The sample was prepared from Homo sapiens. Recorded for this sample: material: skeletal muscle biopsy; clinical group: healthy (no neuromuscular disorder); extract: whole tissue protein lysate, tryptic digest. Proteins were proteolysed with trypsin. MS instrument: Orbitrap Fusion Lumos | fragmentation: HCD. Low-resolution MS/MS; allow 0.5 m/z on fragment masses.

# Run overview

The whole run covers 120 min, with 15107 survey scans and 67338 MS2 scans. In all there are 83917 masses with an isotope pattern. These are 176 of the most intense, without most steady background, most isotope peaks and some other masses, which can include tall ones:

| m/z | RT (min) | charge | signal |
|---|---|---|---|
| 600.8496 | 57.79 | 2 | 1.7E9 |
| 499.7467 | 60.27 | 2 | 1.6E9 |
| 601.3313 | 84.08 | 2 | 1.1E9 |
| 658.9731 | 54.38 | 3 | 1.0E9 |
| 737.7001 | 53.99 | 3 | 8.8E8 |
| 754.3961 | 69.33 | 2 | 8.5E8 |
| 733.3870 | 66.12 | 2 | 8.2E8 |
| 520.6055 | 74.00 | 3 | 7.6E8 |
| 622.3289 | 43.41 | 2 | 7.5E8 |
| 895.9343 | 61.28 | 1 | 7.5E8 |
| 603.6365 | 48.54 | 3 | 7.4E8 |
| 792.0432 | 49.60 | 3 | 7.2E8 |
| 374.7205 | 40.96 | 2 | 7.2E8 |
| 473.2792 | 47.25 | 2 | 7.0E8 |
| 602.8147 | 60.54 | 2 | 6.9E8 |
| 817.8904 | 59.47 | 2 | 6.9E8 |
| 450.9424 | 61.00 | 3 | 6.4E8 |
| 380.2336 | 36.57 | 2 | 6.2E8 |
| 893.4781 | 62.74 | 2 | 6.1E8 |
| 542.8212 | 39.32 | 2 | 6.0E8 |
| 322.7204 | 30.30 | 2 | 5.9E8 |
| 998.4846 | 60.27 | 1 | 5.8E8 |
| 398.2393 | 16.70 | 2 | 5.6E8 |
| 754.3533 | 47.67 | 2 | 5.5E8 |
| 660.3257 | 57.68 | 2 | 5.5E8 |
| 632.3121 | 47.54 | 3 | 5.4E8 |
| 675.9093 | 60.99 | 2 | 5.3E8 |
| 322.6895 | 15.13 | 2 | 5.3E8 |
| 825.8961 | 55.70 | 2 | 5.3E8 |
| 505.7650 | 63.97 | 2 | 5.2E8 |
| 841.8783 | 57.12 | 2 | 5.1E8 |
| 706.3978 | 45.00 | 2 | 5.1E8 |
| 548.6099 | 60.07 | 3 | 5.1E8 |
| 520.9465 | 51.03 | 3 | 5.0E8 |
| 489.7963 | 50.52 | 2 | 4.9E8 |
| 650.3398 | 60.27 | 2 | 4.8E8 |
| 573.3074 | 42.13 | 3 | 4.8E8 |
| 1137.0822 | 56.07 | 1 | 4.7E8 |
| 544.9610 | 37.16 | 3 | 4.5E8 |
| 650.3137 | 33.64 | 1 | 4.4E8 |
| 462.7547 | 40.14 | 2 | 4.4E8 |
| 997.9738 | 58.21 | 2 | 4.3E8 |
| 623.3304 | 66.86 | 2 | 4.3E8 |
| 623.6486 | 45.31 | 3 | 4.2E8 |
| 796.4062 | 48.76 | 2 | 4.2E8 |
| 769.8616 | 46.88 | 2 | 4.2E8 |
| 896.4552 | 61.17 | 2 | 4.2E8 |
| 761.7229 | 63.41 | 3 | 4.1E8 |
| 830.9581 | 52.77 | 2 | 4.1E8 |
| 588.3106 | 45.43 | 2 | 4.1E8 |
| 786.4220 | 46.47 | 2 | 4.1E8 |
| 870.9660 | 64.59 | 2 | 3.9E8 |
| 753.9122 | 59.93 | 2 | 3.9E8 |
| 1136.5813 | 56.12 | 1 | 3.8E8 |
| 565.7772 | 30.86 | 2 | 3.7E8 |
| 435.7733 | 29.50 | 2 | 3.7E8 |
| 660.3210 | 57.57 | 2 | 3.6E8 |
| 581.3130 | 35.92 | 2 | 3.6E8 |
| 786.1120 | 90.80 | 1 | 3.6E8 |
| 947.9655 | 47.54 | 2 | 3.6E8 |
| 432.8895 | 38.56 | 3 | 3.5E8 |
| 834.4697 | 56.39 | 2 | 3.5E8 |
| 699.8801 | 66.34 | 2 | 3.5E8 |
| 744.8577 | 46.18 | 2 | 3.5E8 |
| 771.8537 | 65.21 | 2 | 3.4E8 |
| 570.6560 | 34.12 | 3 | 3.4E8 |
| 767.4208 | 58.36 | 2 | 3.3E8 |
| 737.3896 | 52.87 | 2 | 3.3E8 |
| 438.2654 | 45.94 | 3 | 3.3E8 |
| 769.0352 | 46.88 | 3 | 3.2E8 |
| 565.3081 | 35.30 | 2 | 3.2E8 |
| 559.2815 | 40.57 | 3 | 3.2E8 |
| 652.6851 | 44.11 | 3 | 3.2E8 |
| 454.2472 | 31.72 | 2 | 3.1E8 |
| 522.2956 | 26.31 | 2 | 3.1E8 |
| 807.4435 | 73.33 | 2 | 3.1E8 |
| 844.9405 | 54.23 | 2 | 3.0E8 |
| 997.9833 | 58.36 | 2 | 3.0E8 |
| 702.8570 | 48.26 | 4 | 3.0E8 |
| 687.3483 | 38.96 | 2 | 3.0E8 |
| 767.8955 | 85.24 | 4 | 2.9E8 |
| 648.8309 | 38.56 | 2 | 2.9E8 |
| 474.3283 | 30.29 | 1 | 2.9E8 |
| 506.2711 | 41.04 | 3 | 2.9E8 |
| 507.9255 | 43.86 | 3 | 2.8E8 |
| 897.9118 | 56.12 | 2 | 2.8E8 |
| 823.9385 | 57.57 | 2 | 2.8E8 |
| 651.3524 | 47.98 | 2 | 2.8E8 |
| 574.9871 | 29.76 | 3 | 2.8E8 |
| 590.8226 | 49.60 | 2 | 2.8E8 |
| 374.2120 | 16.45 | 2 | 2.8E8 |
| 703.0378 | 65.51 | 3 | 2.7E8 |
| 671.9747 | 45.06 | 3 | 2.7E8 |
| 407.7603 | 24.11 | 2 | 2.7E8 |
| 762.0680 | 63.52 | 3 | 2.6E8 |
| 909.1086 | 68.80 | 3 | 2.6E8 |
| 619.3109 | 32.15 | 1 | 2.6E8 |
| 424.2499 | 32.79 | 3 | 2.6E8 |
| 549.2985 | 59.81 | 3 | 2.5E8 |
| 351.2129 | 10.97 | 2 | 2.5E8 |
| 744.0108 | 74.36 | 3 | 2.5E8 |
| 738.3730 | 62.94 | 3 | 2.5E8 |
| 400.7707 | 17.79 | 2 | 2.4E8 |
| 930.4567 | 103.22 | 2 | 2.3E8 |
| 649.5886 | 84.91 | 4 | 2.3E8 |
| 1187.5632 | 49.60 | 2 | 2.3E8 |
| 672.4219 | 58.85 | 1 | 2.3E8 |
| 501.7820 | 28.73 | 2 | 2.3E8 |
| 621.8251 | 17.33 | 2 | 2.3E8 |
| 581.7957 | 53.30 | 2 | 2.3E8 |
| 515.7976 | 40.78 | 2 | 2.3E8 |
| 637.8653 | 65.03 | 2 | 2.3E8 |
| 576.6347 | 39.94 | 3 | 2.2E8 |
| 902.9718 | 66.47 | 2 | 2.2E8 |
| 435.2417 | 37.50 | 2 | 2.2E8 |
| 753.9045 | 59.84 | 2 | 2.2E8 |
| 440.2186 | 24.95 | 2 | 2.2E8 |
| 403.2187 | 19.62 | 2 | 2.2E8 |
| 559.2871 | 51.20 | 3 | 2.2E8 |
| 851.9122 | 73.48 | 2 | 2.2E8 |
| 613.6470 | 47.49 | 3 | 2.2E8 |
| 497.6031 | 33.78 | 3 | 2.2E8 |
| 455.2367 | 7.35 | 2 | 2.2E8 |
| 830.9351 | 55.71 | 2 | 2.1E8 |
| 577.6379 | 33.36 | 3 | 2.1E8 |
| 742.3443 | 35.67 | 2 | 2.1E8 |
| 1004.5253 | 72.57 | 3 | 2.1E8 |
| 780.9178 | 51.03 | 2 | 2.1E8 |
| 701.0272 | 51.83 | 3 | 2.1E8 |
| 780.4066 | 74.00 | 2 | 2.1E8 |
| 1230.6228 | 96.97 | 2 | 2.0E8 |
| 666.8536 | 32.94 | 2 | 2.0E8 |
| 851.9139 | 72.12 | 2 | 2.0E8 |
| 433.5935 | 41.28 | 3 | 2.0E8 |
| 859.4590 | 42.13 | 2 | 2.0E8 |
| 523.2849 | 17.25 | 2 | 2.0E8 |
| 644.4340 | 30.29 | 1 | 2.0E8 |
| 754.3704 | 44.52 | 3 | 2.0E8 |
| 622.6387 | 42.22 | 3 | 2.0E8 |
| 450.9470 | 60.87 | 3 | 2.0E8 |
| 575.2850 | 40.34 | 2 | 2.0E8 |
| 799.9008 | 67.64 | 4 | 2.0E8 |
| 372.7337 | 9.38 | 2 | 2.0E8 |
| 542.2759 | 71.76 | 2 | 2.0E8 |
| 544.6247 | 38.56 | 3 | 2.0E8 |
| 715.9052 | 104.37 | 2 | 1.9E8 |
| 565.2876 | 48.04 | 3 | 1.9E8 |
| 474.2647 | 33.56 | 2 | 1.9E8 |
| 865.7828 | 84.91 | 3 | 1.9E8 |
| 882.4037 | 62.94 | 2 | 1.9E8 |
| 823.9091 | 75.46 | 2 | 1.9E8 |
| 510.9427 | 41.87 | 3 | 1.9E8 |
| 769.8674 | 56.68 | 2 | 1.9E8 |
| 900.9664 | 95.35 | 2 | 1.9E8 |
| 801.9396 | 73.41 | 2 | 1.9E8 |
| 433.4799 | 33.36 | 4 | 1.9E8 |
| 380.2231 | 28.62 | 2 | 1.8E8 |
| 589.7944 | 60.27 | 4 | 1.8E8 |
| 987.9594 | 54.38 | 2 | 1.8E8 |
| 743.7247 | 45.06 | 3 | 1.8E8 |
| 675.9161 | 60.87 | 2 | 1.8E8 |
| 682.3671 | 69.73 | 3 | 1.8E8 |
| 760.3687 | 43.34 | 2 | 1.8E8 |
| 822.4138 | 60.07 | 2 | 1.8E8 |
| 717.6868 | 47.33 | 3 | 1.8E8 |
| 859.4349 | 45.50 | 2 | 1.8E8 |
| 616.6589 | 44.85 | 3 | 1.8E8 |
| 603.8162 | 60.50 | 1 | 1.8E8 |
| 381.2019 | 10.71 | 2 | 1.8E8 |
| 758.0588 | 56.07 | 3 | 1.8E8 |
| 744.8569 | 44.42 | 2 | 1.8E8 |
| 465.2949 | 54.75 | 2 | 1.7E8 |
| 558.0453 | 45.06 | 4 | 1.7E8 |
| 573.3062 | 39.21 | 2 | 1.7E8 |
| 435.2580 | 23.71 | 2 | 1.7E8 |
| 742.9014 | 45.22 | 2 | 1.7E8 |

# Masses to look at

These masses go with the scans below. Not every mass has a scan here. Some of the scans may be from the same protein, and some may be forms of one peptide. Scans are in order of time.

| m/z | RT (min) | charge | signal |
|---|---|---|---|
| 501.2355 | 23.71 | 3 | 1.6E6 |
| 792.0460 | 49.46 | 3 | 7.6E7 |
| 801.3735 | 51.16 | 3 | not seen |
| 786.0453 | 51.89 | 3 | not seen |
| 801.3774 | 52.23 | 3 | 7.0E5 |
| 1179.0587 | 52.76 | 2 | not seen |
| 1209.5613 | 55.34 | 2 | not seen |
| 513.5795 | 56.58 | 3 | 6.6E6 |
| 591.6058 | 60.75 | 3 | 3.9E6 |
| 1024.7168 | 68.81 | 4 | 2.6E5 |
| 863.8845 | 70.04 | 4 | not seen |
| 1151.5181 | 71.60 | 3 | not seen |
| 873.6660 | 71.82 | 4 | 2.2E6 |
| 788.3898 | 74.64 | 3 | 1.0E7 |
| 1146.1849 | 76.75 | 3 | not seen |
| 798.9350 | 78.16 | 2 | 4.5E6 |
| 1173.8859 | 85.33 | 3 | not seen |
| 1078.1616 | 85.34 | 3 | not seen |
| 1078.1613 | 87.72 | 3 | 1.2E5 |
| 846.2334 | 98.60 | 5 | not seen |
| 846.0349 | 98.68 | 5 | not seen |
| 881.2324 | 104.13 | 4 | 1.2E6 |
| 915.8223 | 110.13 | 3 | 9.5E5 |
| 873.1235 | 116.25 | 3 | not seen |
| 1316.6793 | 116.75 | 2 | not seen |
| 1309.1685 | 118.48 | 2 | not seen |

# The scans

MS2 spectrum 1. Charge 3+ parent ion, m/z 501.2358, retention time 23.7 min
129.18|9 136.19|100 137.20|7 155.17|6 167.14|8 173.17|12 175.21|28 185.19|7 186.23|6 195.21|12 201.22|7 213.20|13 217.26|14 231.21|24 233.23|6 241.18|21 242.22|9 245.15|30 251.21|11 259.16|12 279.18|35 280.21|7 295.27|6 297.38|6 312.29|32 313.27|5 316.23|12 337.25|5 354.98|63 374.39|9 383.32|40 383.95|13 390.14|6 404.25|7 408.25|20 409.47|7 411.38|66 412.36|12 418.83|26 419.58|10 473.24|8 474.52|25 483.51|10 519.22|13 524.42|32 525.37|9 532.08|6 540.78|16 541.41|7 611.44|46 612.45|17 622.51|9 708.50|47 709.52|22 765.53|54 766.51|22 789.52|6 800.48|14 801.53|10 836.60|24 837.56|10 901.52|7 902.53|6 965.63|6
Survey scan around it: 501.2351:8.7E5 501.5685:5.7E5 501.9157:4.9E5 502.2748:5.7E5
Assignment: Q[Deamidated]EYDEAGPSIVHR (confidence 90%)
From: Actin, alpha skeletal muscle (ACTA1, P68133) (or a close relative)
Ion assignments:
136.19 imm(Y)
175.21 y1
231.21 a2
241.18 b2-H2O
259.16 b2
295.27 y2-NH3
312.29 y2
354.98 y6++
374.39 y7-H2O++
383.32 y7++
404.25 b3-H2O
411.38 y3
412.36 y3 M+1
418.83 y8++
474.52 y9-H2O++
483.51 y9++
519.22 b4-H2O
524.42 y4
525.37 y4 M+1
540.78 y10++
611.44 y5
612.45 y5 M+1
622.51 y11++
708.50 y6
709.52 y6 M+1
765.53 y7
766.51 y7 M+1
836.60 y8
837.56 y8 M+1
965.63 y9

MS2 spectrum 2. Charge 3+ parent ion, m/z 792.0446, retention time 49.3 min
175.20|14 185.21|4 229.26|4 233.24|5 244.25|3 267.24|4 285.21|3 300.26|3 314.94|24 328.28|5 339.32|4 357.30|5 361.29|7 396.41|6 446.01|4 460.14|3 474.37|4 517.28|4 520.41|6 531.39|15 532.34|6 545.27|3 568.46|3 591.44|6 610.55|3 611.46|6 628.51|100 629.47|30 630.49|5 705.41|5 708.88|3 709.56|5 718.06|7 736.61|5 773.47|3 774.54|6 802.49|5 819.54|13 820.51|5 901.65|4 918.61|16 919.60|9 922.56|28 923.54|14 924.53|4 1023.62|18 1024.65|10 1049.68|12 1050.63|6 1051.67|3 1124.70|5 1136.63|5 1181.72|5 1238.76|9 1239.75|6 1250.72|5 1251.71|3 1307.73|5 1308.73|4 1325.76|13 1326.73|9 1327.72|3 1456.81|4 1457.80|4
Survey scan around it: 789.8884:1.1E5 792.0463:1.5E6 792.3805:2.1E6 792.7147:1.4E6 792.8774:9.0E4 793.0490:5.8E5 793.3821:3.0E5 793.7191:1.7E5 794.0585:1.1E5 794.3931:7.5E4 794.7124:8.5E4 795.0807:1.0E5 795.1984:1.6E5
Assignment: KDLYANNVMSGGTTMYPGIADR (confidence 99%)
From: Actin, alpha skeletal muscle (ACTA1, P68133)
Ion assignments:
175.20 y1
244.25 b2
314.94 y6++
339.32 b3-H2O
357.30 b3
361.29 y3
396.41 y7++
474.37 y4
520.41 b4
531.39 y5
532.34 y5 M+1
610.55 y6-H2O
628.51 y6
629.47 y6 M+1
705.41 b6
718.06 b14-H2O++
773.47 y7-H2O
774.54 y7-NH3
802.49 b7-NH3
819.54 b7
820.51 b7 M+1
901.65 b8-NH3
918.61 b8
919.60 b8 M+1
922.56 y8
923.54 y8 M+1
1023.62 y9
1024.65 y9 M+1
1049.68 b9
1050.63 b9 M+1
1124.70 y10
1136.63 b10
1181.72 y11
1238.76 y12
1239.75 y12 M+1
1250.72 b12
1251.71 b12 M+1
1307.73 y13-H2O
1325.76 y13
1326.73 y13 M+1
1456.81 y14
1457.80 y14 M+1

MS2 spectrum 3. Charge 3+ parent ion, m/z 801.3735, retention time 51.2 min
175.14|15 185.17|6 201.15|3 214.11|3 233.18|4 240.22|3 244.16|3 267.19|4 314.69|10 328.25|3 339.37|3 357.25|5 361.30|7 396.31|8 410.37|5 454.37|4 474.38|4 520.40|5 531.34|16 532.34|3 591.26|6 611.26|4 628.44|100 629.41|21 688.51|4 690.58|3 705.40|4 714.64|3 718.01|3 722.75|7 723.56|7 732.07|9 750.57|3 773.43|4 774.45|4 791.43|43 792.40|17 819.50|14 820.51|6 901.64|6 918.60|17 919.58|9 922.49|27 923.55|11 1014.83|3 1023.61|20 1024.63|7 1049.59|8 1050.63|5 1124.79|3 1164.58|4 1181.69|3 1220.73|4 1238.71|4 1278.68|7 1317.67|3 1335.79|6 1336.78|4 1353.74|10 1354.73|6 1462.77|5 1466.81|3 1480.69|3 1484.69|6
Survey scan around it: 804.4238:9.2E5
Relative to scan 2, this peptide measures about 27.99 Da heavier. The peaks in common include that scan's y5, y6, y6++, y7++, y8, y9, y11 and y12. Shifted by that mass: that scan's b10 to 1164.58, b12 to 1278.68, y13 to 1353.74, y14 to 1484.69.
Assignment: KDLYANNVMS[Formyl]GGTTMYPGIADR (confidence 90%)
From: Actin, alpha skeletal muscle (ACTA1, P68133)
Ion assignments:
175.14 y1
244.16 b2
314.69 y6++
339.37 b3-H2O
357.25 b3
361.30 y3
396.31 y7++
410.37 b7++
474.38 y4
520.40 b4
531.34 y5
532.34 y5 M+1
628.44 y6
629.41 y6 M+1
688.51 b6-NH3
690.58 b13++
705.40 b6
732.07 b14-H2O++
773.43 y7-H2O
791.43 y7
819.50 b7
820.51 b7 M+1
918.60 b8
919.58 b8 M+1
922.49 y8
923.55 y8 M+1
1023.61 y9
1024.63 y9 M+1
1049.59 b9
1050.63 b9 M+1
1164.58 b10
1181.69 y11
1238.71 y12
1278.68 b12
1353.74 y13
1354.73 y13 M+1
1462.77 b14-H2O
1480.69 b14
1484.69 y14

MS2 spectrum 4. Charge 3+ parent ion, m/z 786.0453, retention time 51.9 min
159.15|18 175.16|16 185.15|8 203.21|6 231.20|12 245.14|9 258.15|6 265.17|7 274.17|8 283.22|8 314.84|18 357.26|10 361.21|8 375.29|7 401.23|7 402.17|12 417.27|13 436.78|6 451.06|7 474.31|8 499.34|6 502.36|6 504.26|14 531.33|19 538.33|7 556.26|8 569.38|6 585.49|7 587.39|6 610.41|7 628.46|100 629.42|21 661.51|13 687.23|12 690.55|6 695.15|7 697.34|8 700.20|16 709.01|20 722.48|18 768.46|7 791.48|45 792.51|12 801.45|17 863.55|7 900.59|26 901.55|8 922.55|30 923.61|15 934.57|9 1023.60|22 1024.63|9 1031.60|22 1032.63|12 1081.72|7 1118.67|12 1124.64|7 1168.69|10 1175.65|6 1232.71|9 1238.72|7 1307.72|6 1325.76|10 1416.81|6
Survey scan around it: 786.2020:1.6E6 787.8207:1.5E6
Against scan 2, the neutral mass is about 18.00 Da lighter. Recurring here: that scan's y5, y6, y6++, y8, y9, y10, y12 and y13. Shifted by that mass: that scan's b4 to 502.36, b7 to 801.45, b8 to 900.59, b9 to 1031.60, b10 to 1118.67.
Assignment: KD[Dehydrated]LYANNVMSGGTTMYPGIADR (confidence 75%)
From: Actin, alpha skeletal muscle (ACTA1, P68133), if the peptide is right
Ion assignments:
175.16 y1
314.84 y6++
361.21 y3
401.23 b7++
451.06 b8++
474.31 y4
502.36 b4
531.33 y5
610.41 y6-H2O
628.46 y6
629.42 y6 M+1
709.01 b14-H2O++
791.48 y7
792.51 y7 M+1
801.45 b7
900.59 b8
901.55 b8 M+1
922.55 y8
923.61 y8 M+1
1023.60 y9
1024.63 y9 M+1
1031.60 b9
1032.63 b9 M+1
1118.67 b10
1124.64 y10
1175.65 b11
1232.71 b12
1238.72 y12
1307.72 y13-H2O
1325.76 y13
1416.81 b14-H2O

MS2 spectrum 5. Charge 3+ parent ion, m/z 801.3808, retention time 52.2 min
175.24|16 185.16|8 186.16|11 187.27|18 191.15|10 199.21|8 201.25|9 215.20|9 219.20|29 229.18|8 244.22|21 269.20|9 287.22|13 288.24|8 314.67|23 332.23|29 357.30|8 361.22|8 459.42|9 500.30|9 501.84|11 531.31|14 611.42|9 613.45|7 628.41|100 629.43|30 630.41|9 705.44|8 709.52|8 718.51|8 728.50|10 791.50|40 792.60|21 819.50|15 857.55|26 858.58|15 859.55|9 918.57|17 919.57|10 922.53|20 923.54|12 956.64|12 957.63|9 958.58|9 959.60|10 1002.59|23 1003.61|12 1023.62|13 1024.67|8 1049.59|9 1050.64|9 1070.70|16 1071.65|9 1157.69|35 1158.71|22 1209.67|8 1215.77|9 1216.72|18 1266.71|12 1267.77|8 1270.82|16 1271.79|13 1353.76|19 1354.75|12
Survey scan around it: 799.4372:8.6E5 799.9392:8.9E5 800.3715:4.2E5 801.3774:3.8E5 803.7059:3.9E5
Same precursor as scan 3. A modification may sit on another residue here, which would move the fragments between the two sites. Shared peaks include scan 3's y1, y3, y5, y6, y7, y8, y9 and y13.
Assignment: KDLYANNVMSGGT[Formyl]TMYPGIADR (confidence 70%) / KDLYANNVMSGGTT[Formyl]MYPGIADR (confidence 10%) / KDLYANNVMS[Formyl]GGTTMYPGIADR (confidence 5%)
The fragments leave the site open.
From: Actin, alpha skeletal muscle (ACTA1, P68133)
Ion assignments (top candidate):
175.24 y1
244.22 b2
357.30 b3
361.22 y3
531.31 y5
611.42 y6-NH3
628.41 y6
629.43 y6 M+1
705.44 b6
791.50 y7
819.50 b7
918.57 b8
919.57 b8 M+1
922.53 y8
923.54 y8 M+1
1023.62 y9
1024.67 y9 M+1
1049.59 b9
1209.67 y11
1266.71 y12
1267.77 y12 M+1
1353.76 y13
1354.75 y13 M+1

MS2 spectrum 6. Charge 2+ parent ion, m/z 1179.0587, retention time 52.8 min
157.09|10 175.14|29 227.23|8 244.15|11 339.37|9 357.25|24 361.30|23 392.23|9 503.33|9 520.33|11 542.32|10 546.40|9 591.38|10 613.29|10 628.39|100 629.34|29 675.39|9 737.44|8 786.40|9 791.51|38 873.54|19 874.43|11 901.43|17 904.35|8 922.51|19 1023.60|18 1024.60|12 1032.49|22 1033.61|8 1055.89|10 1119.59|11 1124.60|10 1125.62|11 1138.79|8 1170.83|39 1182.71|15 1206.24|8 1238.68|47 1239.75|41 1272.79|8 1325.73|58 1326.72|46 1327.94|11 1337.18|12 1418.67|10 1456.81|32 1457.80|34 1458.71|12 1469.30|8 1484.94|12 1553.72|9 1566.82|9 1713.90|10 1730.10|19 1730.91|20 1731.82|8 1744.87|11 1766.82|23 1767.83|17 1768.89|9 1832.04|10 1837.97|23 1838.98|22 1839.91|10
Assignment: KDLYAN[Ammonia-loss]NVMSGGTTMYPGIADR (confidence 35%) / KDLYANN[Ammonia-loss]VMSGGTTMYPGIADR (confidence 35%)
The fragments leave the site open.
From: Actin, alpha skeletal muscle (ACTA1, P68133), if the peptide is right
Ion assignments (top candidate):
175.14 y1
227.23 b2-NH3
244.15 b2
339.37 b3-H2O
357.25 b3
361.30 y3
503.33 b4-NH3
520.33 b4
591.38 b5
628.39 y6
629.34 y6 M+1
791.51 y7
873.54 a8
901.43 b8
922.51 y8
1023.60 y9
1024.60 y9 M+1
1032.49 b9
1033.61 b9 M+1
1119.59 b10
1124.60 y10
1238.68 y12
1239.75 y12 M+1
1325.73 y13
1326.72 y13 M+1
1418.67 b14-NH3
1456.81 y14
1457.80 y14 M+1
1566.82 b15
1766.82 y17
1767.83 y17 M+1
1837.97 y18
1838.98 y18 M+1

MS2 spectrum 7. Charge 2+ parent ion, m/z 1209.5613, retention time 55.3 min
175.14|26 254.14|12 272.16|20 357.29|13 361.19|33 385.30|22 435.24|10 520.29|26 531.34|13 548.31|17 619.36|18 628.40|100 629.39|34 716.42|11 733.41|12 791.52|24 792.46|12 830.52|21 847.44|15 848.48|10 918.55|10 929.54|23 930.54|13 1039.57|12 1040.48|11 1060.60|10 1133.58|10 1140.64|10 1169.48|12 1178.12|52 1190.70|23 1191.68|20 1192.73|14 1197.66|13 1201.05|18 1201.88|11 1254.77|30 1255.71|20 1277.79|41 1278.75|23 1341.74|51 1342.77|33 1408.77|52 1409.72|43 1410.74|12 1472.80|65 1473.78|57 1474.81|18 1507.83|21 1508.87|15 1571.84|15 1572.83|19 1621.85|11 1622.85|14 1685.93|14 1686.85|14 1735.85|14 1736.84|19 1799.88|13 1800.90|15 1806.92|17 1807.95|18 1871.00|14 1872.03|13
Compared with scan 3, the neutral mass is about 16.01 Da heavier. Shared peaks include that scan's y1, y3, y6 and y7. Shifted by that mass: that scan's y9 to 1039.57, y11 to 1197.66, y12 to 1254.77.
Assignment: [Formyl]-KDLYANNVMSGGTTM[Oxidation]YPGIADR (confidence 55%) / K[Formyl]DLYANNVMSGGTTM[Oxidation]YPGIADR (confidence 35%)
The fragments leave the site open.
From: Actin, alpha skeletal muscle (ACTA1, P68133)
Ion assignments (top candidate):
175.14 y1
254.14 b2-H2O
272.16 b2
357.29 a3
361.19 y3
385.30 b3
520.29 a4
531.34 y5 or b4-NH3
548.31 b4
619.36 b5
628.40 y6
629.39 y6 M+1
716.42 b6-NH3
733.41 b6
791.52 y7
792.46 y7 M+1
830.52 b7-NH3
847.44 b7
848.48 b7 M+1
918.55 a8
929.54 b8-NH3
930.54 b8-NH3 M+1
1039.57 y9
1060.60 b9-NH3
1140.64 y10
1197.66 y11
1254.77 y12
1255.71 y12 M+1
1341.74 y13
1342.77 y13 M+1
1472.80 y14
1473.78 y14 M+1
1571.84 y15
1685.93 y16
1686.85 y16 M+1
1799.88 y17
1800.90 y17 M+1
1871.00 y18
1872.03 y18 M+1

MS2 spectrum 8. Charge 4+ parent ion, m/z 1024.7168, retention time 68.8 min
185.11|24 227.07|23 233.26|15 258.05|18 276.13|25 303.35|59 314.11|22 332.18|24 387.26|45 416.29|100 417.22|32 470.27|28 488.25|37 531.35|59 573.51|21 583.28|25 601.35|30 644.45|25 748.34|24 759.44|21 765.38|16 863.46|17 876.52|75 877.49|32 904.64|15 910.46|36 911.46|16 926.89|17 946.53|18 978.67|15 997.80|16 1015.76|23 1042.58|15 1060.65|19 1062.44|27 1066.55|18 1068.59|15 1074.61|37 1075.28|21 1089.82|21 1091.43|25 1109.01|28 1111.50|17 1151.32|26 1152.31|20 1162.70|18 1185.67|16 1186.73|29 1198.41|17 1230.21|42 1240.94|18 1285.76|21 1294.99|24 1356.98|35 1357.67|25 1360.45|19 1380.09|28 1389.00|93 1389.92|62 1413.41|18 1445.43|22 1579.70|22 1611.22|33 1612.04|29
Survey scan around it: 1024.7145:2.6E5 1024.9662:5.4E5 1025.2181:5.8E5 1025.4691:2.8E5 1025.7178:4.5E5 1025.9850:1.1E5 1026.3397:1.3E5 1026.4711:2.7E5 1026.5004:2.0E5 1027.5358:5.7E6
Assignment: C[Carbamidomethyl]PETLFQPSFIGMESAGIHETTYNSIM[Oxidation]KC[Trioxidation]DIDIRK (confidence 90%)
From: Actin, alpha skeletal muscle (ACTA1, P68133) (or a close relative)
Ion assignments:
258.05 b2
303.35 y2
387.26 b3
416.29 y3
417.22 y3 M+1
470.27 b4-H2O
488.25 b4
531.35 y4
583.28 b5-H2O
601.35 b5
644.45 y5
748.34 b6
759.44 y6
876.52 b7
877.49 b7 M+1
910.46 y7
911.46 y7 M+1
926.89 b17++
997.80 y16++
1042.58 b9-H2O
1060.65 b9
1074.61 y28+++
1151.32 y19++
1185.67 y9
1186.73 y20++
1230.21 y21++
1285.76 y22-H2O++
1294.99 y22++
1360.45 y23++
1389.00 y24++
1445.43 y25++
1611.22 y28++

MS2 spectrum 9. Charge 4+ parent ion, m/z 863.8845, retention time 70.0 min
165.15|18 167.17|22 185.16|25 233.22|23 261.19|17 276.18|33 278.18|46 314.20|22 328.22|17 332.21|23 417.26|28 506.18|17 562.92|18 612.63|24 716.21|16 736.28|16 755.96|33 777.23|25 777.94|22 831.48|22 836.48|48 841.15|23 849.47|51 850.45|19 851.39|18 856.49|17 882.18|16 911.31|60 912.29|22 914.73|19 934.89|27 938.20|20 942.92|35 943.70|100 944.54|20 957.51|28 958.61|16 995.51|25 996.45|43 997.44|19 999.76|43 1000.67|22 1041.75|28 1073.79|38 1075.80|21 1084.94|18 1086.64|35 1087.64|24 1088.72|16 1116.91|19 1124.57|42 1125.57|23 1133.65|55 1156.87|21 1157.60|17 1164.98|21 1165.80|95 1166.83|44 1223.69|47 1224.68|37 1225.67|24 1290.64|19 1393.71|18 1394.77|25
Assignment: C[Glutathione]PETLFQPSFIGM[Oxidation]ESAGIHETTYNSIMK (confidence 85%)
From: Actin, alpha skeletal muscle (ACTA1, P68133) (or a close relative)
Ion assignments:
261.19 y2-NH3
278.18 y2
506.18 b2
562.92 b7++
612.63 y10++
736.28 b4
831.48 b5-H2O
841.15 y15++
849.47 b5
850.45 b5 M+1
856.49 y7
914.73 y16++
942.92 y17++
957.51 y8
958.61 y8 M+1
996.45 b6
997.44 b6 M+1
999.76 y18++
1086.64 y9
1087.64 y9 M+1
1116.91 y20++
1124.57 b7
1125.57 b7 M+1
1223.69 y10
1224.68 y10 M+1
1393.71 y12

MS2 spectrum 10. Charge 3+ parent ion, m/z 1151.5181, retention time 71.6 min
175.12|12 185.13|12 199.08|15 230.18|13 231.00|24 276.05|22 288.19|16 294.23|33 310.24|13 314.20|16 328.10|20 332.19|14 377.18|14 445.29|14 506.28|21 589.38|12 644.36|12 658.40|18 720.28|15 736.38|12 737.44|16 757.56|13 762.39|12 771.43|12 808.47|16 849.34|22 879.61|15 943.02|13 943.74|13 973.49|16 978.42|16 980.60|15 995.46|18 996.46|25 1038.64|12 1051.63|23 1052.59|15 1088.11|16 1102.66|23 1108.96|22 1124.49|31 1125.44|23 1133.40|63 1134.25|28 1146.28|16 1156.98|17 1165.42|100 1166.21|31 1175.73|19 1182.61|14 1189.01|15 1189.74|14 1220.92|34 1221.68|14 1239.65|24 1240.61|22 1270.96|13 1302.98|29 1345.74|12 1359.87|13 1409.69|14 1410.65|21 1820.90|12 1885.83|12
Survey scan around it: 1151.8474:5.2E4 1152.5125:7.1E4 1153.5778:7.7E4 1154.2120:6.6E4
The same neutral mass as scan 9, in a different charge state, but 2 min later. A modification may sit on another residue here, which would move the fragments between the two sites. Shared peaks include that scan's b2, b4, b5, b6, b7 and y17++.
Assignment: C[Glutathione]PETLFQPSFIGMESAGIHETTYNSIM[Oxidation]K (confidence 85%)
From: Actin, alpha skeletal muscle (ACTA1, P68133) (or a close relative)
Ion assignments:
294.23 y2
506.28 b2
736.38 b4
771.43 y6
849.34 b5
943.02 y17++
943.74 b14++
973.49 y8
978.42 b6-H2O
996.46 b6
1102.66 y9
1124.49 b7
1125.44 b7 M+1
1165.42 y21++
1239.65 y10
1302.98 y23++
1409.69 y12 or y25++
1885.83 b14

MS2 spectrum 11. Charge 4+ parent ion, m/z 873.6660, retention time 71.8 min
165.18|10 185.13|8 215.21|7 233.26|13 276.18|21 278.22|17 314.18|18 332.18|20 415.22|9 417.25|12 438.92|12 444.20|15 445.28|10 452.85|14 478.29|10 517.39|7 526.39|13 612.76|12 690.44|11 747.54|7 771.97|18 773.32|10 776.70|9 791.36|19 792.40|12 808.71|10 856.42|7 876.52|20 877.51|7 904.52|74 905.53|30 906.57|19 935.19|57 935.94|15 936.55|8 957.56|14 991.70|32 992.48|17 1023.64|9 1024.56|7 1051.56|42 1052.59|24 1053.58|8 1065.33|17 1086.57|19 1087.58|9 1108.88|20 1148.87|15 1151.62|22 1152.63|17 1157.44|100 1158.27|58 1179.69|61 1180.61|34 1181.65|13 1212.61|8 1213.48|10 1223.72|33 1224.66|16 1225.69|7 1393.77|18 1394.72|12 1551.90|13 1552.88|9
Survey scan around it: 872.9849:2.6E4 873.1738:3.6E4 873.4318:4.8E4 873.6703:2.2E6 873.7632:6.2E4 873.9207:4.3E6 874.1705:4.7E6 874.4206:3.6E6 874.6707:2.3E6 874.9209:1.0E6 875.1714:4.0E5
Relative to scan 9, the neutral mass is about 39.13 Da heavier. Recurring here: scan 9's y2, y7, y8, y9, y10 and y12.
Assignment: FRC[Carbamidomethyl]PETLFQPSFIGMESAGIHETTYNSIMK (confidence 99%)
From: Actin, alpha skeletal muscle (ACTA1, P68133) (or a close relative)
Ion assignments:
276.18 a2
278.22 y2
452.85 b7++
478.29 y4
517.39 b8-H2O++
526.39 b8++
690.44 b5
771.97 y21+++
773.32 b6-H2O
776.70 y14++
791.36 b6
792.40 b6 M+1
856.42 y7
876.52 a7
904.52 b7
905.53 b7 M+1
935.19 y17++
957.56 y8
991.70 y18++
1051.56 b8
1052.59 b8 M+1
1065.33 y19++
1086.57 y9
1087.58 y9 M+1
1108.88 y20++
1151.62 a9
1157.44 y21++
1179.69 b9
1180.61 b9 M+1
1223.72 y10
1224.66 y10 M+1
1393.77 y12
1394.72 y12 M+1
1551.90 y14
1552.88 y14 M+1

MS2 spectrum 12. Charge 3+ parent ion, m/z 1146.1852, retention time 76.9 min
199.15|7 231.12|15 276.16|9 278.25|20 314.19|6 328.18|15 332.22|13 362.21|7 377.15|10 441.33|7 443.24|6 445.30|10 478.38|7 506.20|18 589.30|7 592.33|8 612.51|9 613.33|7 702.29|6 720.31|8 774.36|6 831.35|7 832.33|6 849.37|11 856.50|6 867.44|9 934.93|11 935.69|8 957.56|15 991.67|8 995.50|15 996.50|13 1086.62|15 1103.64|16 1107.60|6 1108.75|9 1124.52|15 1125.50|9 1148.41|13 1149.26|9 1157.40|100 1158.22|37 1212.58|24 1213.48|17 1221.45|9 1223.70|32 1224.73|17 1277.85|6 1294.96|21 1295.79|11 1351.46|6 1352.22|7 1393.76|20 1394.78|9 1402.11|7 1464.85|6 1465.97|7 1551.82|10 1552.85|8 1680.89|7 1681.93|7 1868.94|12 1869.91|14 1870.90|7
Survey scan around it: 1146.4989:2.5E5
Against scan 9, this peptide measures about 15.98 Da lighter. Shared peaks include that scan's b7, y2, y7, y8, y9, y10, y10++ and y12. Shifted by that mass, divided by the ion's charge: scan 9's y18++ to 991.67, y20++ to 1108.75.
Assignment: C[Glutathione]PETLFQPSFIGMESAGIHETTYNSIMK (confidence 85%)
From: Actin, alpha skeletal muscle (ACTA1, P68133) (or a close relative)
Ion assignments:
278.25 y2
478.38 y4
506.20 b2
592.33 y5
612.51 y10++
831.35 b5-H2O
849.37 b5
856.50 y7
957.56 y8
991.67 y18++
1086.62 y9
1108.75 y20++
1124.52 b7
1125.50 b7 M+1
1157.40 y21++
1221.45 y22++ or b8
1223.70 y10
1224.73 y10 M+1
1294.96 y23++
1351.46 y24++
1393.76 y12
1394.78 y12 M+1
1464.85 y13
1465.97 y13 M+1
1551.82 y14
1552.85 y14 M+1
1680.89 y15
1681.93 y15 M+1
1868.94 y17
1869.91 y17 M+1

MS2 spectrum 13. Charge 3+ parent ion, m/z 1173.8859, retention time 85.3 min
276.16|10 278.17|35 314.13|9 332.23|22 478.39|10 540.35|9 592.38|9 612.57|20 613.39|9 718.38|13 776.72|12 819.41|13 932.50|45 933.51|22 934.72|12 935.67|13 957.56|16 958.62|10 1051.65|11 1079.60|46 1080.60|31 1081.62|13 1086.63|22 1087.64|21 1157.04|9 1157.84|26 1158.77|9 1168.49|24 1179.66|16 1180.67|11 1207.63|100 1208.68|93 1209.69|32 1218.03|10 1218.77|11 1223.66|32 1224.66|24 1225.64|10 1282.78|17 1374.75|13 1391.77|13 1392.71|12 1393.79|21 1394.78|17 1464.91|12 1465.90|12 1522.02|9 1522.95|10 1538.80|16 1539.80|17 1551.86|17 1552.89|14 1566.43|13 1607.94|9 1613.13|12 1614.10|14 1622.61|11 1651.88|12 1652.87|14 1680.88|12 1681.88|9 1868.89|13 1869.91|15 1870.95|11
Relative to scan 11, the neutral mass is about 28.00 Da heavier. The peaks in common include that scan's y4, y8, y9, y10, y12, y14, y14++ and y21++. Shifted by that mass, divided by the ion's charge: scan 11's b5 to 718.38, b6 to 819.41, b7 to 932.50, b8 to 1079.60, b8++ to 540.35.
Assignment: [Formyl]-FRC[Carbamidomethyl]PETLFQPSFIGMESAGIHETTYNSIMK (confidence 85%)
From: Actin, alpha skeletal muscle (ACTA1, P68133) (or a close relative)
Ion assignments:
278.17 y2
332.23 b2
478.39 y4
540.35 b8++
592.38 y5
612.57 y10++
718.38 b5
776.72 y14++
819.41 b6
932.50 b7
933.51 b7 M+1
957.56 y8
958.62 y8 M+1
1079.60 b8
1080.60 b8 M+1
1086.63 y9
1157.04 y21++
1179.66 a9
1207.63 b9
1208.68 b9 M+1
1218.03 b21++
1223.66 y10
1224.66 y10 M+1
1391.77 b11
1392.71 b11 M+1
1393.79 y12
1394.78 y12 M+1
1464.91 b25++ or y13
1522.02 b26++
1538.80 b12
1539.80 b12 M+1
1551.86 y14
1552.89 y14 M+1
1651.88 b13
1652.87 b13 M+1
1680.88 y15
1681.88 y15 M+1
1868.89 y17
1869.91 y17 M+1

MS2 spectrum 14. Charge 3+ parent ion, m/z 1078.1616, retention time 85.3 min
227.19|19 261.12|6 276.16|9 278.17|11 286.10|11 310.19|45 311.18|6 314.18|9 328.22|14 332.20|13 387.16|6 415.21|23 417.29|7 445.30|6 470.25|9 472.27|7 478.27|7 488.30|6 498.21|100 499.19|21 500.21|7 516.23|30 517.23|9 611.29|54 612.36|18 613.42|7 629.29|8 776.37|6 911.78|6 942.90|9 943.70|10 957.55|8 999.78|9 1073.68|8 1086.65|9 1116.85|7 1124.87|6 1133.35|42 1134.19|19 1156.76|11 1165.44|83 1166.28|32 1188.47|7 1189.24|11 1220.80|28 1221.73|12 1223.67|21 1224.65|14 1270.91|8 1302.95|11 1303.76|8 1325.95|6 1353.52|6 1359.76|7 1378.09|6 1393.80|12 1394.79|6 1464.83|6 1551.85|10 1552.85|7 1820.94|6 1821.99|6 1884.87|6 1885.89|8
Compared with scan 9, the neutral mass is about 220.05 Da lighter. The peaks in common include scan 9's y2, y8, y9, y10, y12, y17++, y18++ and y20++. Shifted by that mass: that scan's b2 to 286.10, b4 to 516.23, b5 to 629.29, b6 to 776.37.
Assignment: [Formyl]-C[Carbamidomethyl]PETLFQPSFIGM[Oxidation]ESAGIHETTYNSIMK (confidence 90%)
From: Actin, alpha skeletal muscle (ACTA1, P68133) (or a close relative)
Ion assignments:
261.12 y2-NH3
278.17 y2
286.10 b2
387.16 a3
415.21 b3
478.27 y4
488.30 a4
498.21 b4-H2O
499.19 b4-H2O M+1
516.23 b4
517.23 b4 M+1
611.29 b5-H2O
612.36 b5-H2O M+1
629.29 b5
776.37 b6
942.90 y17++
957.55 y8
999.78 y18++
1086.65 y9
1116.85 y20++
1165.44 y21++
1189.24 b21++
1223.67 y10
1224.65 y10 M+1
1302.95 y23++
1378.09 b24++
1393.80 y12
1394.79 y12 M+1
1464.83 y13
1551.85 y14
1884.87 y17
1885.89 y17 M+1

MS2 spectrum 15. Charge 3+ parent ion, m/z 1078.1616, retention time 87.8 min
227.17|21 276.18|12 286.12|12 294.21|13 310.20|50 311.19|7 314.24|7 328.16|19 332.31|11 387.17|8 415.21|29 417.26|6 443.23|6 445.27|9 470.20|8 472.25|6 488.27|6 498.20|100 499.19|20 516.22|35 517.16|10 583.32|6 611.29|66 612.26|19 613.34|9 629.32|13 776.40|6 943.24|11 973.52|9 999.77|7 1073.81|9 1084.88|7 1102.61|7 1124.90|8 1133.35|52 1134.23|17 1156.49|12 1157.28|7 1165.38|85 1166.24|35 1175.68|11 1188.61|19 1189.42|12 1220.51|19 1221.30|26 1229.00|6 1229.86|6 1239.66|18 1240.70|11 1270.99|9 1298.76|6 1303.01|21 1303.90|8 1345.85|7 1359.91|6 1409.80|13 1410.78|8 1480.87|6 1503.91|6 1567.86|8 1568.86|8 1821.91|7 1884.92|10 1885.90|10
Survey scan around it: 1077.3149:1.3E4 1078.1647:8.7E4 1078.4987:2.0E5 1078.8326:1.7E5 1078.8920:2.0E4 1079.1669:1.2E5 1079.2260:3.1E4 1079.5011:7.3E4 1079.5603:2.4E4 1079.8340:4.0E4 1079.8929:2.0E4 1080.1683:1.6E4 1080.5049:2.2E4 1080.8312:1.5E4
Same precursor as scan 14, but 2 min later. A modification may sit on another residue here, which would move the fragments between the two sites. Recurring here: scan 14's b4, b5, b6, y17, y17++, y18++, y21++ and y23++.
Assignment: [Formyl]-C[Carbamidomethyl]PETLFQPSFIGMESAGIHETTYNSIM[Oxidation]K (confidence 85%)
From: Actin, alpha skeletal muscle (ACTA1, P68133) (or a close relative)
Ion assignments:
276.18 y2-H2O
286.12 b2
294.21 y2
387.17 a3
415.21 b3
488.27 a4
498.20 b4-H2O
499.19 b4-H2O M+1
516.22 b4
517.16 b4 M+1
611.29 b5-H2O
612.26 b5-H2O M+1
629.32 b5
776.40 b6
943.24 y17++
973.52 y8
999.77 y18++
1102.61 y9
1165.38 y21++
1229.00 y22++
1239.66 y10
1240.70 y10 M+1
1303.01 y23++
1409.80 y12 or y25++
1480.87 y13
1567.86 y14
1568.86 y14 M+1
1884.92 y17
1885.90 y17 M+1

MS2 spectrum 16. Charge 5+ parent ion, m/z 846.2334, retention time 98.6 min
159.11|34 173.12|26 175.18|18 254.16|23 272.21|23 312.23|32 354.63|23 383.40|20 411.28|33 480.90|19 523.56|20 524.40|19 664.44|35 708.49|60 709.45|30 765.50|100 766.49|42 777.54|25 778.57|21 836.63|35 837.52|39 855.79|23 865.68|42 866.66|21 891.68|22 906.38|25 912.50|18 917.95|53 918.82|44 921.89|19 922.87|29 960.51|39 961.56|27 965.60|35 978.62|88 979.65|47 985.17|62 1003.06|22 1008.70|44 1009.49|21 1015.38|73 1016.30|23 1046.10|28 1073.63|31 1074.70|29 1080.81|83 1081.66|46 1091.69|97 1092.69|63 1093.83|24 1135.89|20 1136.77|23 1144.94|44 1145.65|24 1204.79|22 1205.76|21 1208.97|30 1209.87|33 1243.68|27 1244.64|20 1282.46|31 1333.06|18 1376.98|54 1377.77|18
Assignment: KYSVWIGGSILASLSTFQQ[Deamidated]MWITKQEYDEAGPSIVHR (confidence 35%) / KYSVWIGGSILASLSTFQQMWITKQ[Deamidated]EYDEAGPSIVHR (confidence 20%) / KYSVWIGGSILASLSTFQQMWITKQEYDEAGPSIVHR with an M+1 precursor (confidence 15%) / KYSVWIGGSILASLSTFQ[Deamidated]QMWITKQEYDEAGPSIVHR (confidence 10%)
From: Actin, alpha skeletal muscle (ACTA1, P68133)
Ion assignments (top candidate):
159.11 imm(W)
175.18 y1
312.23 y2
383.40 y7++
411.28 y3
524.40 y4
664.44 b5
708.49 y6
709.45 y6 M+1
765.50 y7
766.49 y7 M+1
777.54 b6
836.63 y8
855.79 y21+++
865.68 y15++
891.68 b8
906.38 b17++
965.60 y9
978.62 b9
979.65 b9 M+1
985.17 y25+++
1008.70 y26+++
1073.63 b10-H2O
1080.81 y18++
1091.69 b10
1092.69 b10 M+1
1144.94 y19++
1204.79 b11
1205.76 b11 M+1
1208.97 y20++
1243.68 y11
1244.64 y11 M+1
1282.46 y21++
1333.06 y22++
1376.98 y23++

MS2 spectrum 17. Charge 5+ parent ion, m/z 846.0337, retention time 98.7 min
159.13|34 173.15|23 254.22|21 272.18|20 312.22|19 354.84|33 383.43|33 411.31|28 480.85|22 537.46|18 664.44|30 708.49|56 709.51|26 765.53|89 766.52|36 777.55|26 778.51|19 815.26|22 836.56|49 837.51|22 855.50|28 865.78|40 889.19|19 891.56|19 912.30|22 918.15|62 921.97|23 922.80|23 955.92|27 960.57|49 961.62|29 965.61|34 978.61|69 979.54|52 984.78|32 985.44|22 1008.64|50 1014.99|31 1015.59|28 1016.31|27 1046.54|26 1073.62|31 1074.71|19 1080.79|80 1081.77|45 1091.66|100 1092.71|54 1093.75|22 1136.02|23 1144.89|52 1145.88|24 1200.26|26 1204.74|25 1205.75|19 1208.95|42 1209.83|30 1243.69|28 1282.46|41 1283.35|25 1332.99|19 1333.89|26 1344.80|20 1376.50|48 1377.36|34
Compared with scan 1, this peptide measures about 2724.45 Da heavier. The peaks in common include that scan's y2, y3, y6, y6++, y7, y7++, y8 and y9.
Assignment: KYSVWIGGSILASLSTFQQMWITKQEYDEAGPSIVHR (confidence 99%)
From: Actin, alpha skeletal muscle (ACTA1, P68133)
Ion assignments:
159.13 imm(W)
312.22 y2
354.84 y6++
383.43 y7++
411.31 y3
664.44 b5
708.49 y6
709.51 y6 M+1
765.53 y7
766.52 y7 M+1
777.55 b6
815.26 y14++
836.56 y8
837.51 y8 M+1
855.50 y21+++
865.78 y15++
889.19 y22+++
891.56 b8
918.15 y23+++
921.97 y16++
955.92 y24+++
960.57 b9-H2O
961.62 b9-H2O M+1
965.61 y9
978.61 b9
979.54 b9 M+1
984.78 y25+++
1008.64 y26+++
1073.62 b10-H2O
1074.71 b10-H2O M+1
1080.79 y18++
1091.66 b10
1092.71 b10 M+1
1144.89 y19++
1204.74 b11
1205.75 b11 M+1
1208.95 y20++
1243.69 y11
1282.46 y21++
1332.99 y22++
1344.80 b13-H2O
1376.50 y23++

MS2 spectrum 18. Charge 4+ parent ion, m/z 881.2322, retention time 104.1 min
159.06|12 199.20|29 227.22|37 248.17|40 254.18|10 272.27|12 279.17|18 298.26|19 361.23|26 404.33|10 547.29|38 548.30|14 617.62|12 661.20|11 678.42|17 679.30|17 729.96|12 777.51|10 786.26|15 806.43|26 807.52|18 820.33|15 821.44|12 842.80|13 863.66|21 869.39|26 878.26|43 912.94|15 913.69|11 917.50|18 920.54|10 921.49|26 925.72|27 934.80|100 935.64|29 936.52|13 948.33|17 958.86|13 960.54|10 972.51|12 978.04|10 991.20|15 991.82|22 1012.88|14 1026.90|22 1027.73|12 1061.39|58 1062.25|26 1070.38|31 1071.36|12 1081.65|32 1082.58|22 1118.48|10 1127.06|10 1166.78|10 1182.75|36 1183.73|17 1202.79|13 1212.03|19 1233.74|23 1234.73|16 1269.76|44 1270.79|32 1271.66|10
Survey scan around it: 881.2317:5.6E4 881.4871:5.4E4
Assignment: IIAPPERKYSVWIGGSILASLSTFQQMWITK with an M+1 precursor (confidence 75%) / IIAPPERKYSVWIGGSILASLSTFQQ[Deamidated]MWITK (confidence 5%)
Either deamidation, or the instrument picked a heavier isotope.
From: Actin, alpha skeletal muscle (ACTA1, P68133)
Ion assignments (top candidate):
159.06 imm(W)
199.20 a2
227.22 b2
248.17 y2
298.26 b3
361.23 y3
547.29 y4
548.30 y4 M+1
678.42 y5
777.51 b7
806.43 y6
878.26 b16++
917.50 y7-NH3
925.72 b17-H2O++
934.80 b17++
991.20 b18++
1026.90 b19++
1061.39 b20-H2O++
1070.38 b20++
1081.65 y8
1082.58 y8 M+1
1127.06 b21++
1182.75 y9
1269.76 y10
1270.79 y10 M+1

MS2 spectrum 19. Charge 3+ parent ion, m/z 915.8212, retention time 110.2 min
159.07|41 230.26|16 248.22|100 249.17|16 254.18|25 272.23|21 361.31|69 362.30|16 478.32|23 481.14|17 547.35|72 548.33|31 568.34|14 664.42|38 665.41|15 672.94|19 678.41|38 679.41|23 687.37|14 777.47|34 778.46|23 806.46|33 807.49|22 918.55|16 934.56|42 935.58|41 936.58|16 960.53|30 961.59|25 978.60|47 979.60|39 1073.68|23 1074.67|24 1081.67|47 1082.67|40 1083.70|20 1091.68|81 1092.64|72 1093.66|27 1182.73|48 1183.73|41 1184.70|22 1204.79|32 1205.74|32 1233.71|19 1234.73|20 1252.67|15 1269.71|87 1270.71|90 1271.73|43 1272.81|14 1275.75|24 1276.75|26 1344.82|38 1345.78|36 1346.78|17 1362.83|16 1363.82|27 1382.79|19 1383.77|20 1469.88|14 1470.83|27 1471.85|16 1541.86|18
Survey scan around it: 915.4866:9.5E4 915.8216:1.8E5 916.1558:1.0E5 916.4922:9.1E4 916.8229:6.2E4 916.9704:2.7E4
Assignment: KYSVWIGGSILASLSTFQQMWITK with an M+1 precursor (confidence 55%) / KYSVWIGGSILASLSTFQQ[Deamidated]MWITK (confidence 20%) / KYSVWIGGSILASLSTFQ[Deamidated]QMWITK (confidence 10%)
From: Actin, alpha skeletal muscle (ACTA1, P68133)
Ion assignments (top candidate):
159.07 imm(W)
230.26 y2-H2O
248.22 y2
361.31 y3
362.30 y3 M+1
478.32 b4
547.35 y4
548.33 y4 M+1
664.42 b5
665.41 b5 M+1
672.94 b13-H2O++
678.41 y5
777.47 b6
806.46 y6
807.49 y6 M+1
918.55 y16-H2O++
934.56 y7
960.53 b9-H2O
978.60 b9
1073.68 b10-H2O
1074.67 b10-NH3
1081.67 y8
1082.67 y8 M+1
1091.68 b10
1182.73 y9
1204.79 b11
1252.67 y10-NH3
1269.71 y10
1275.75 b12
1344.82 b13-H2O
1345.78 b13-H2O M+1
1362.83 b13
1382.79 y11
1383.77 y11 M+1
1469.88 y12

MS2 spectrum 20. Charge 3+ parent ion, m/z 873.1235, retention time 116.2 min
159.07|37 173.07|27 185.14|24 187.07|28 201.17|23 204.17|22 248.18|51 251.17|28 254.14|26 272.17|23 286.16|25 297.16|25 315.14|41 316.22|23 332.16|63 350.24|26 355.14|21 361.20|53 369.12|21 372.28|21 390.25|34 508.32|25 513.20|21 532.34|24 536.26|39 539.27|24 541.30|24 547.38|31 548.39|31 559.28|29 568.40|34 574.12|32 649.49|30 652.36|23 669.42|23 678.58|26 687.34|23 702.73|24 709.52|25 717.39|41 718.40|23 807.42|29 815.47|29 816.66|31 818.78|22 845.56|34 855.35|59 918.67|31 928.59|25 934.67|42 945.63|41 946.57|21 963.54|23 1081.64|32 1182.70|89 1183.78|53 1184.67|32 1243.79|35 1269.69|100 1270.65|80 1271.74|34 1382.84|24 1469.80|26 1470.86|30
Assignment: YSVWIGGSILASLSTFQQMWITK with an M+1 precursor (confidence 90%)
From: Actin, alpha skeletal muscle (ACTA1, P68133)
Ion assignments:
159.07 imm(W)
248.18 y2
251.17 b2
332.16 b3-H2O
350.24 b3
361.20 y3
508.32 a4
536.26 b4
541.30 y8++
547.38 y4
574.12 b11++
649.49 b5
934.67 y7
963.54 b9
1081.64 y8
1182.70 y9
1269.69 y10
1270.65 y10 M+1
1382.84 y11
1469.80 y12

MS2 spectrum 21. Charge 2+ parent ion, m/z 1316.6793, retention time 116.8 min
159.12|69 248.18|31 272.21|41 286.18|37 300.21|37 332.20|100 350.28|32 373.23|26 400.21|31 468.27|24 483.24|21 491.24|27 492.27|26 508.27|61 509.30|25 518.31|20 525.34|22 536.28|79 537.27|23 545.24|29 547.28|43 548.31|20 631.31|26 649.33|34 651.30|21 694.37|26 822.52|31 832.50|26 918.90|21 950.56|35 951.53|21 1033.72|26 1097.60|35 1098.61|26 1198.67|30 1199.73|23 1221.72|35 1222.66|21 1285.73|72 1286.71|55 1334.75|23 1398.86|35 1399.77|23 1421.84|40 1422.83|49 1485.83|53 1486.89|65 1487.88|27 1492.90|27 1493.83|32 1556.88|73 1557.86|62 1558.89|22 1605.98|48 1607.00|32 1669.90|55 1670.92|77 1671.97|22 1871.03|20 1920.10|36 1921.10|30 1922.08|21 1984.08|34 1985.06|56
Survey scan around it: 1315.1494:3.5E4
Assignment: YSVWIGGSILASLSTFQQM[Oxidation]WITK (confidence 99%)
From: Actin, alpha skeletal muscle (ACTA1, P68133)
Ion assignments:
159.12 imm(W)
248.18 y2
332.20 b3-H2O
350.28 b3
518.31 b4-H2O
536.28 b4
537.27 b4 M+1
547.28 y4
548.31 y4 M+1
631.31 b5-H2O
649.33 b5
694.37 y5
822.52 y6
832.50 b8-H2O
950.56 y7
951.53 y7 M+1
1097.60 y8
1098.61 y8 M+1
1198.67 y9
1199.73 y9 M+1
1285.73 y10
1286.71 y10 M+1
1398.86 y11
1399.77 y11 M+1
1485.83 y12
1556.88 y13
1557.86 y13 M+1
1669.90 y14
1984.08 y18

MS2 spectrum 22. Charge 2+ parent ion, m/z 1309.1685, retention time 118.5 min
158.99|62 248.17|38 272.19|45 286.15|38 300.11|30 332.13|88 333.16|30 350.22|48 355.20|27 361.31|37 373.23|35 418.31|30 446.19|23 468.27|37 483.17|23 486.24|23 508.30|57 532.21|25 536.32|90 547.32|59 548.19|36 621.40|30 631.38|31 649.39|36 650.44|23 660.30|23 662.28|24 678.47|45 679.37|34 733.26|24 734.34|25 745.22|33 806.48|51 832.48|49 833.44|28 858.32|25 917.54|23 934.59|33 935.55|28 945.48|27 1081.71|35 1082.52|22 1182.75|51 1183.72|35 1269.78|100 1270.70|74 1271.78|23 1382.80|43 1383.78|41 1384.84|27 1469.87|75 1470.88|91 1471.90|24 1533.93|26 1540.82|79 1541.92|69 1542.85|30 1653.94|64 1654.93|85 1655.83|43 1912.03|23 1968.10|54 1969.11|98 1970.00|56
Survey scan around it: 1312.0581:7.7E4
Against scan 21, the neutral mass is about 15.02 Da lighter. Shared peaks include that scan's b3, b4, b5, y2 and y4. Shifted by that mass: scan 21's y10 to 1270.70, y11 to 1383.78, y12 to 1470.88, y14 to 1654.93, y18 to 1969.11.
Assignment: YSVWIGGSILASLSTFQ[Deamidated]QMWITK (confidence 50%) / YSVWIGGSILASLSTFQQMWITK with an M+1 precursor (confidence 35%)
Either deamidation, or the instrument picked a heavier isotope.
From: Actin, alpha skeletal muscle (ACTA1, P68133)
Ion assignments (top candidate):
158.99 imm(W)
248.17 y2
332.13 b3-H2O
350.22 b3
361.31 y3
508.30 a4
536.32 b4
547.32 y4
621.40 a5
631.38 b5-H2O
649.39 b5
678.47 y5
806.48 y6
832.48 b8-H2O
833.44 b8-H2O M+1
917.54 y7-H2O
945.48 b9-H2O
1270.70 y10
1271.78 y10 M+1
1383.78 y11
1384.84 y11 M+1
1470.88 y12
1471.90 y12 M+1
1654.93 y14
1655.83 y14 M+1
1912.03 y17
1969.11 y18
1970.00 y18 M+1

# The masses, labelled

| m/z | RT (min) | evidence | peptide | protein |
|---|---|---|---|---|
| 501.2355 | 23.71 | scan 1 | Q[Deamidated]EYDEAGPSIVHR | ACTA1 (or a close relative) |
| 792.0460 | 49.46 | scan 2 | KDLYANNVMSGGTTMYPGIADR | ACTA1 |
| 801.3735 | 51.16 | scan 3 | KDLYANNVMS[Formyl]GGTTMYPGIADR | ACTA1 |
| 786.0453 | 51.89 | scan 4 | KD[Dehydrated]LYANNVMSGGTTMYPGIADR (uncertain) | ACTA1, if the peptide is right |
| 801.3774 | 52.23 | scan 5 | KDLYANNVMSGGT[Formyl]TMYPGIADR (site uncertain) | ACTA1 |
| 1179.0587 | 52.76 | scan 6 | KDLYAN[Ammonia-loss]NVMSGGTTMYPGIADR (only a guess) | ACTA1, if the peptide is right |
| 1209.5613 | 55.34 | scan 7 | [Formyl]-KDLYANNVMSGGTTM[Oxidation]YPGIADR (site uncertain) | ACTA1 |
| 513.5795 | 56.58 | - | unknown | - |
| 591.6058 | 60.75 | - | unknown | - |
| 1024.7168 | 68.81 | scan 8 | C[Carbamidomethyl]PETLFQPSFIGMESAGIHETTYNSIM[Oxidation]KC[Trioxidation]DIDIRK | ACTA1 (or a close relative) |
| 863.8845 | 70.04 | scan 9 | C[Glutathione]PETLFQPSFIGM[Oxidation]ESAGIHETTYNSIMK | ACTA1 (or a close relative) |
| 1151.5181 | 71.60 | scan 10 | C[Glutathione]PETLFQPSFIGMESAGIHETTYNSIM[Oxidation]K | ACTA1 (or a close relative) |
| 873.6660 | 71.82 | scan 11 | FRC[Carbamidomethyl]PETLFQPSFIGMESAGIHETTYNSIMK | ACTA1 (or a close relative) |
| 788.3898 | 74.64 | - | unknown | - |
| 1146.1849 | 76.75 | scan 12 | C[Glutathione]PETLFQPSFIGMESAGIHETTYNSIMK | ACTA1 (or a close relative) |
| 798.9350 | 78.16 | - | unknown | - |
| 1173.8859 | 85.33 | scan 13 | [Formyl]-FRC[Carbamidomethyl]PETLFQPSFIGMESAGIHETTYNSIMK | ACTA1 (or a close relative) |
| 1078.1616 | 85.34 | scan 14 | [Formyl]-C[Carbamidomethyl]PETLFQPSFIGM[Oxidation]ESAGIHETTYNSIMK | ACTA1 (or a close relative) |
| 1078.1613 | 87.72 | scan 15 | [Formyl]-C[Carbamidomethyl]PETLFQPSFIGMESAGIHETTYNSIM[Oxidation]K | ACTA1 (or a close relative) |
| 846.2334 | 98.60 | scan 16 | KYSVWIGGSILASLSTFQQ[Deamidated]MWITKQEYDEAGPSIVHR (modification uncertain) | ACTA1 |
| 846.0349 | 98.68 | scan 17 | KYSVWIGGSILASLSTFQQMWITKQEYDEAGPSIVHR | ACTA1 |
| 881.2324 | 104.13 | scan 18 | IIAPPERKYSVWIGGSILASLSTFQQMWITK with an M+1 precursor (uncertain) | ACTA1 |
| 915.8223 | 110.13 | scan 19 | KYSVWIGGSILASLSTFQQMWITK with an M+1 precursor (modification uncertain) | ACTA1 |
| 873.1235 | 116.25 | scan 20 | YSVWIGGSILASLSTFQQMWITK with an M+1 precursor | ACTA1 |
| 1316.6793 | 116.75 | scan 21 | YSVWIGGSILASLSTFQQM[Oxidation]WITK | ACTA1 |
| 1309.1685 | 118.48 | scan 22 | YSVWIGGSILASLSTFQ[Deamidated]QMWITK (uncertain) | ACTA1 |

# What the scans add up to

- Scans 1, 2, 3, 5, 7, 8, 9, 10, 11, 12, 13, 14, 15, 16, 17, 18, 19, 20, 21 and 22: 9 peptides of Actin, alpha skeletal muscle (ACTA1, P68133). These scans cover residues 257-314 and 331-374 of its 377 residues. 4 of the peptides could also come from a close relative. Scans 4 and 6 may belong here too.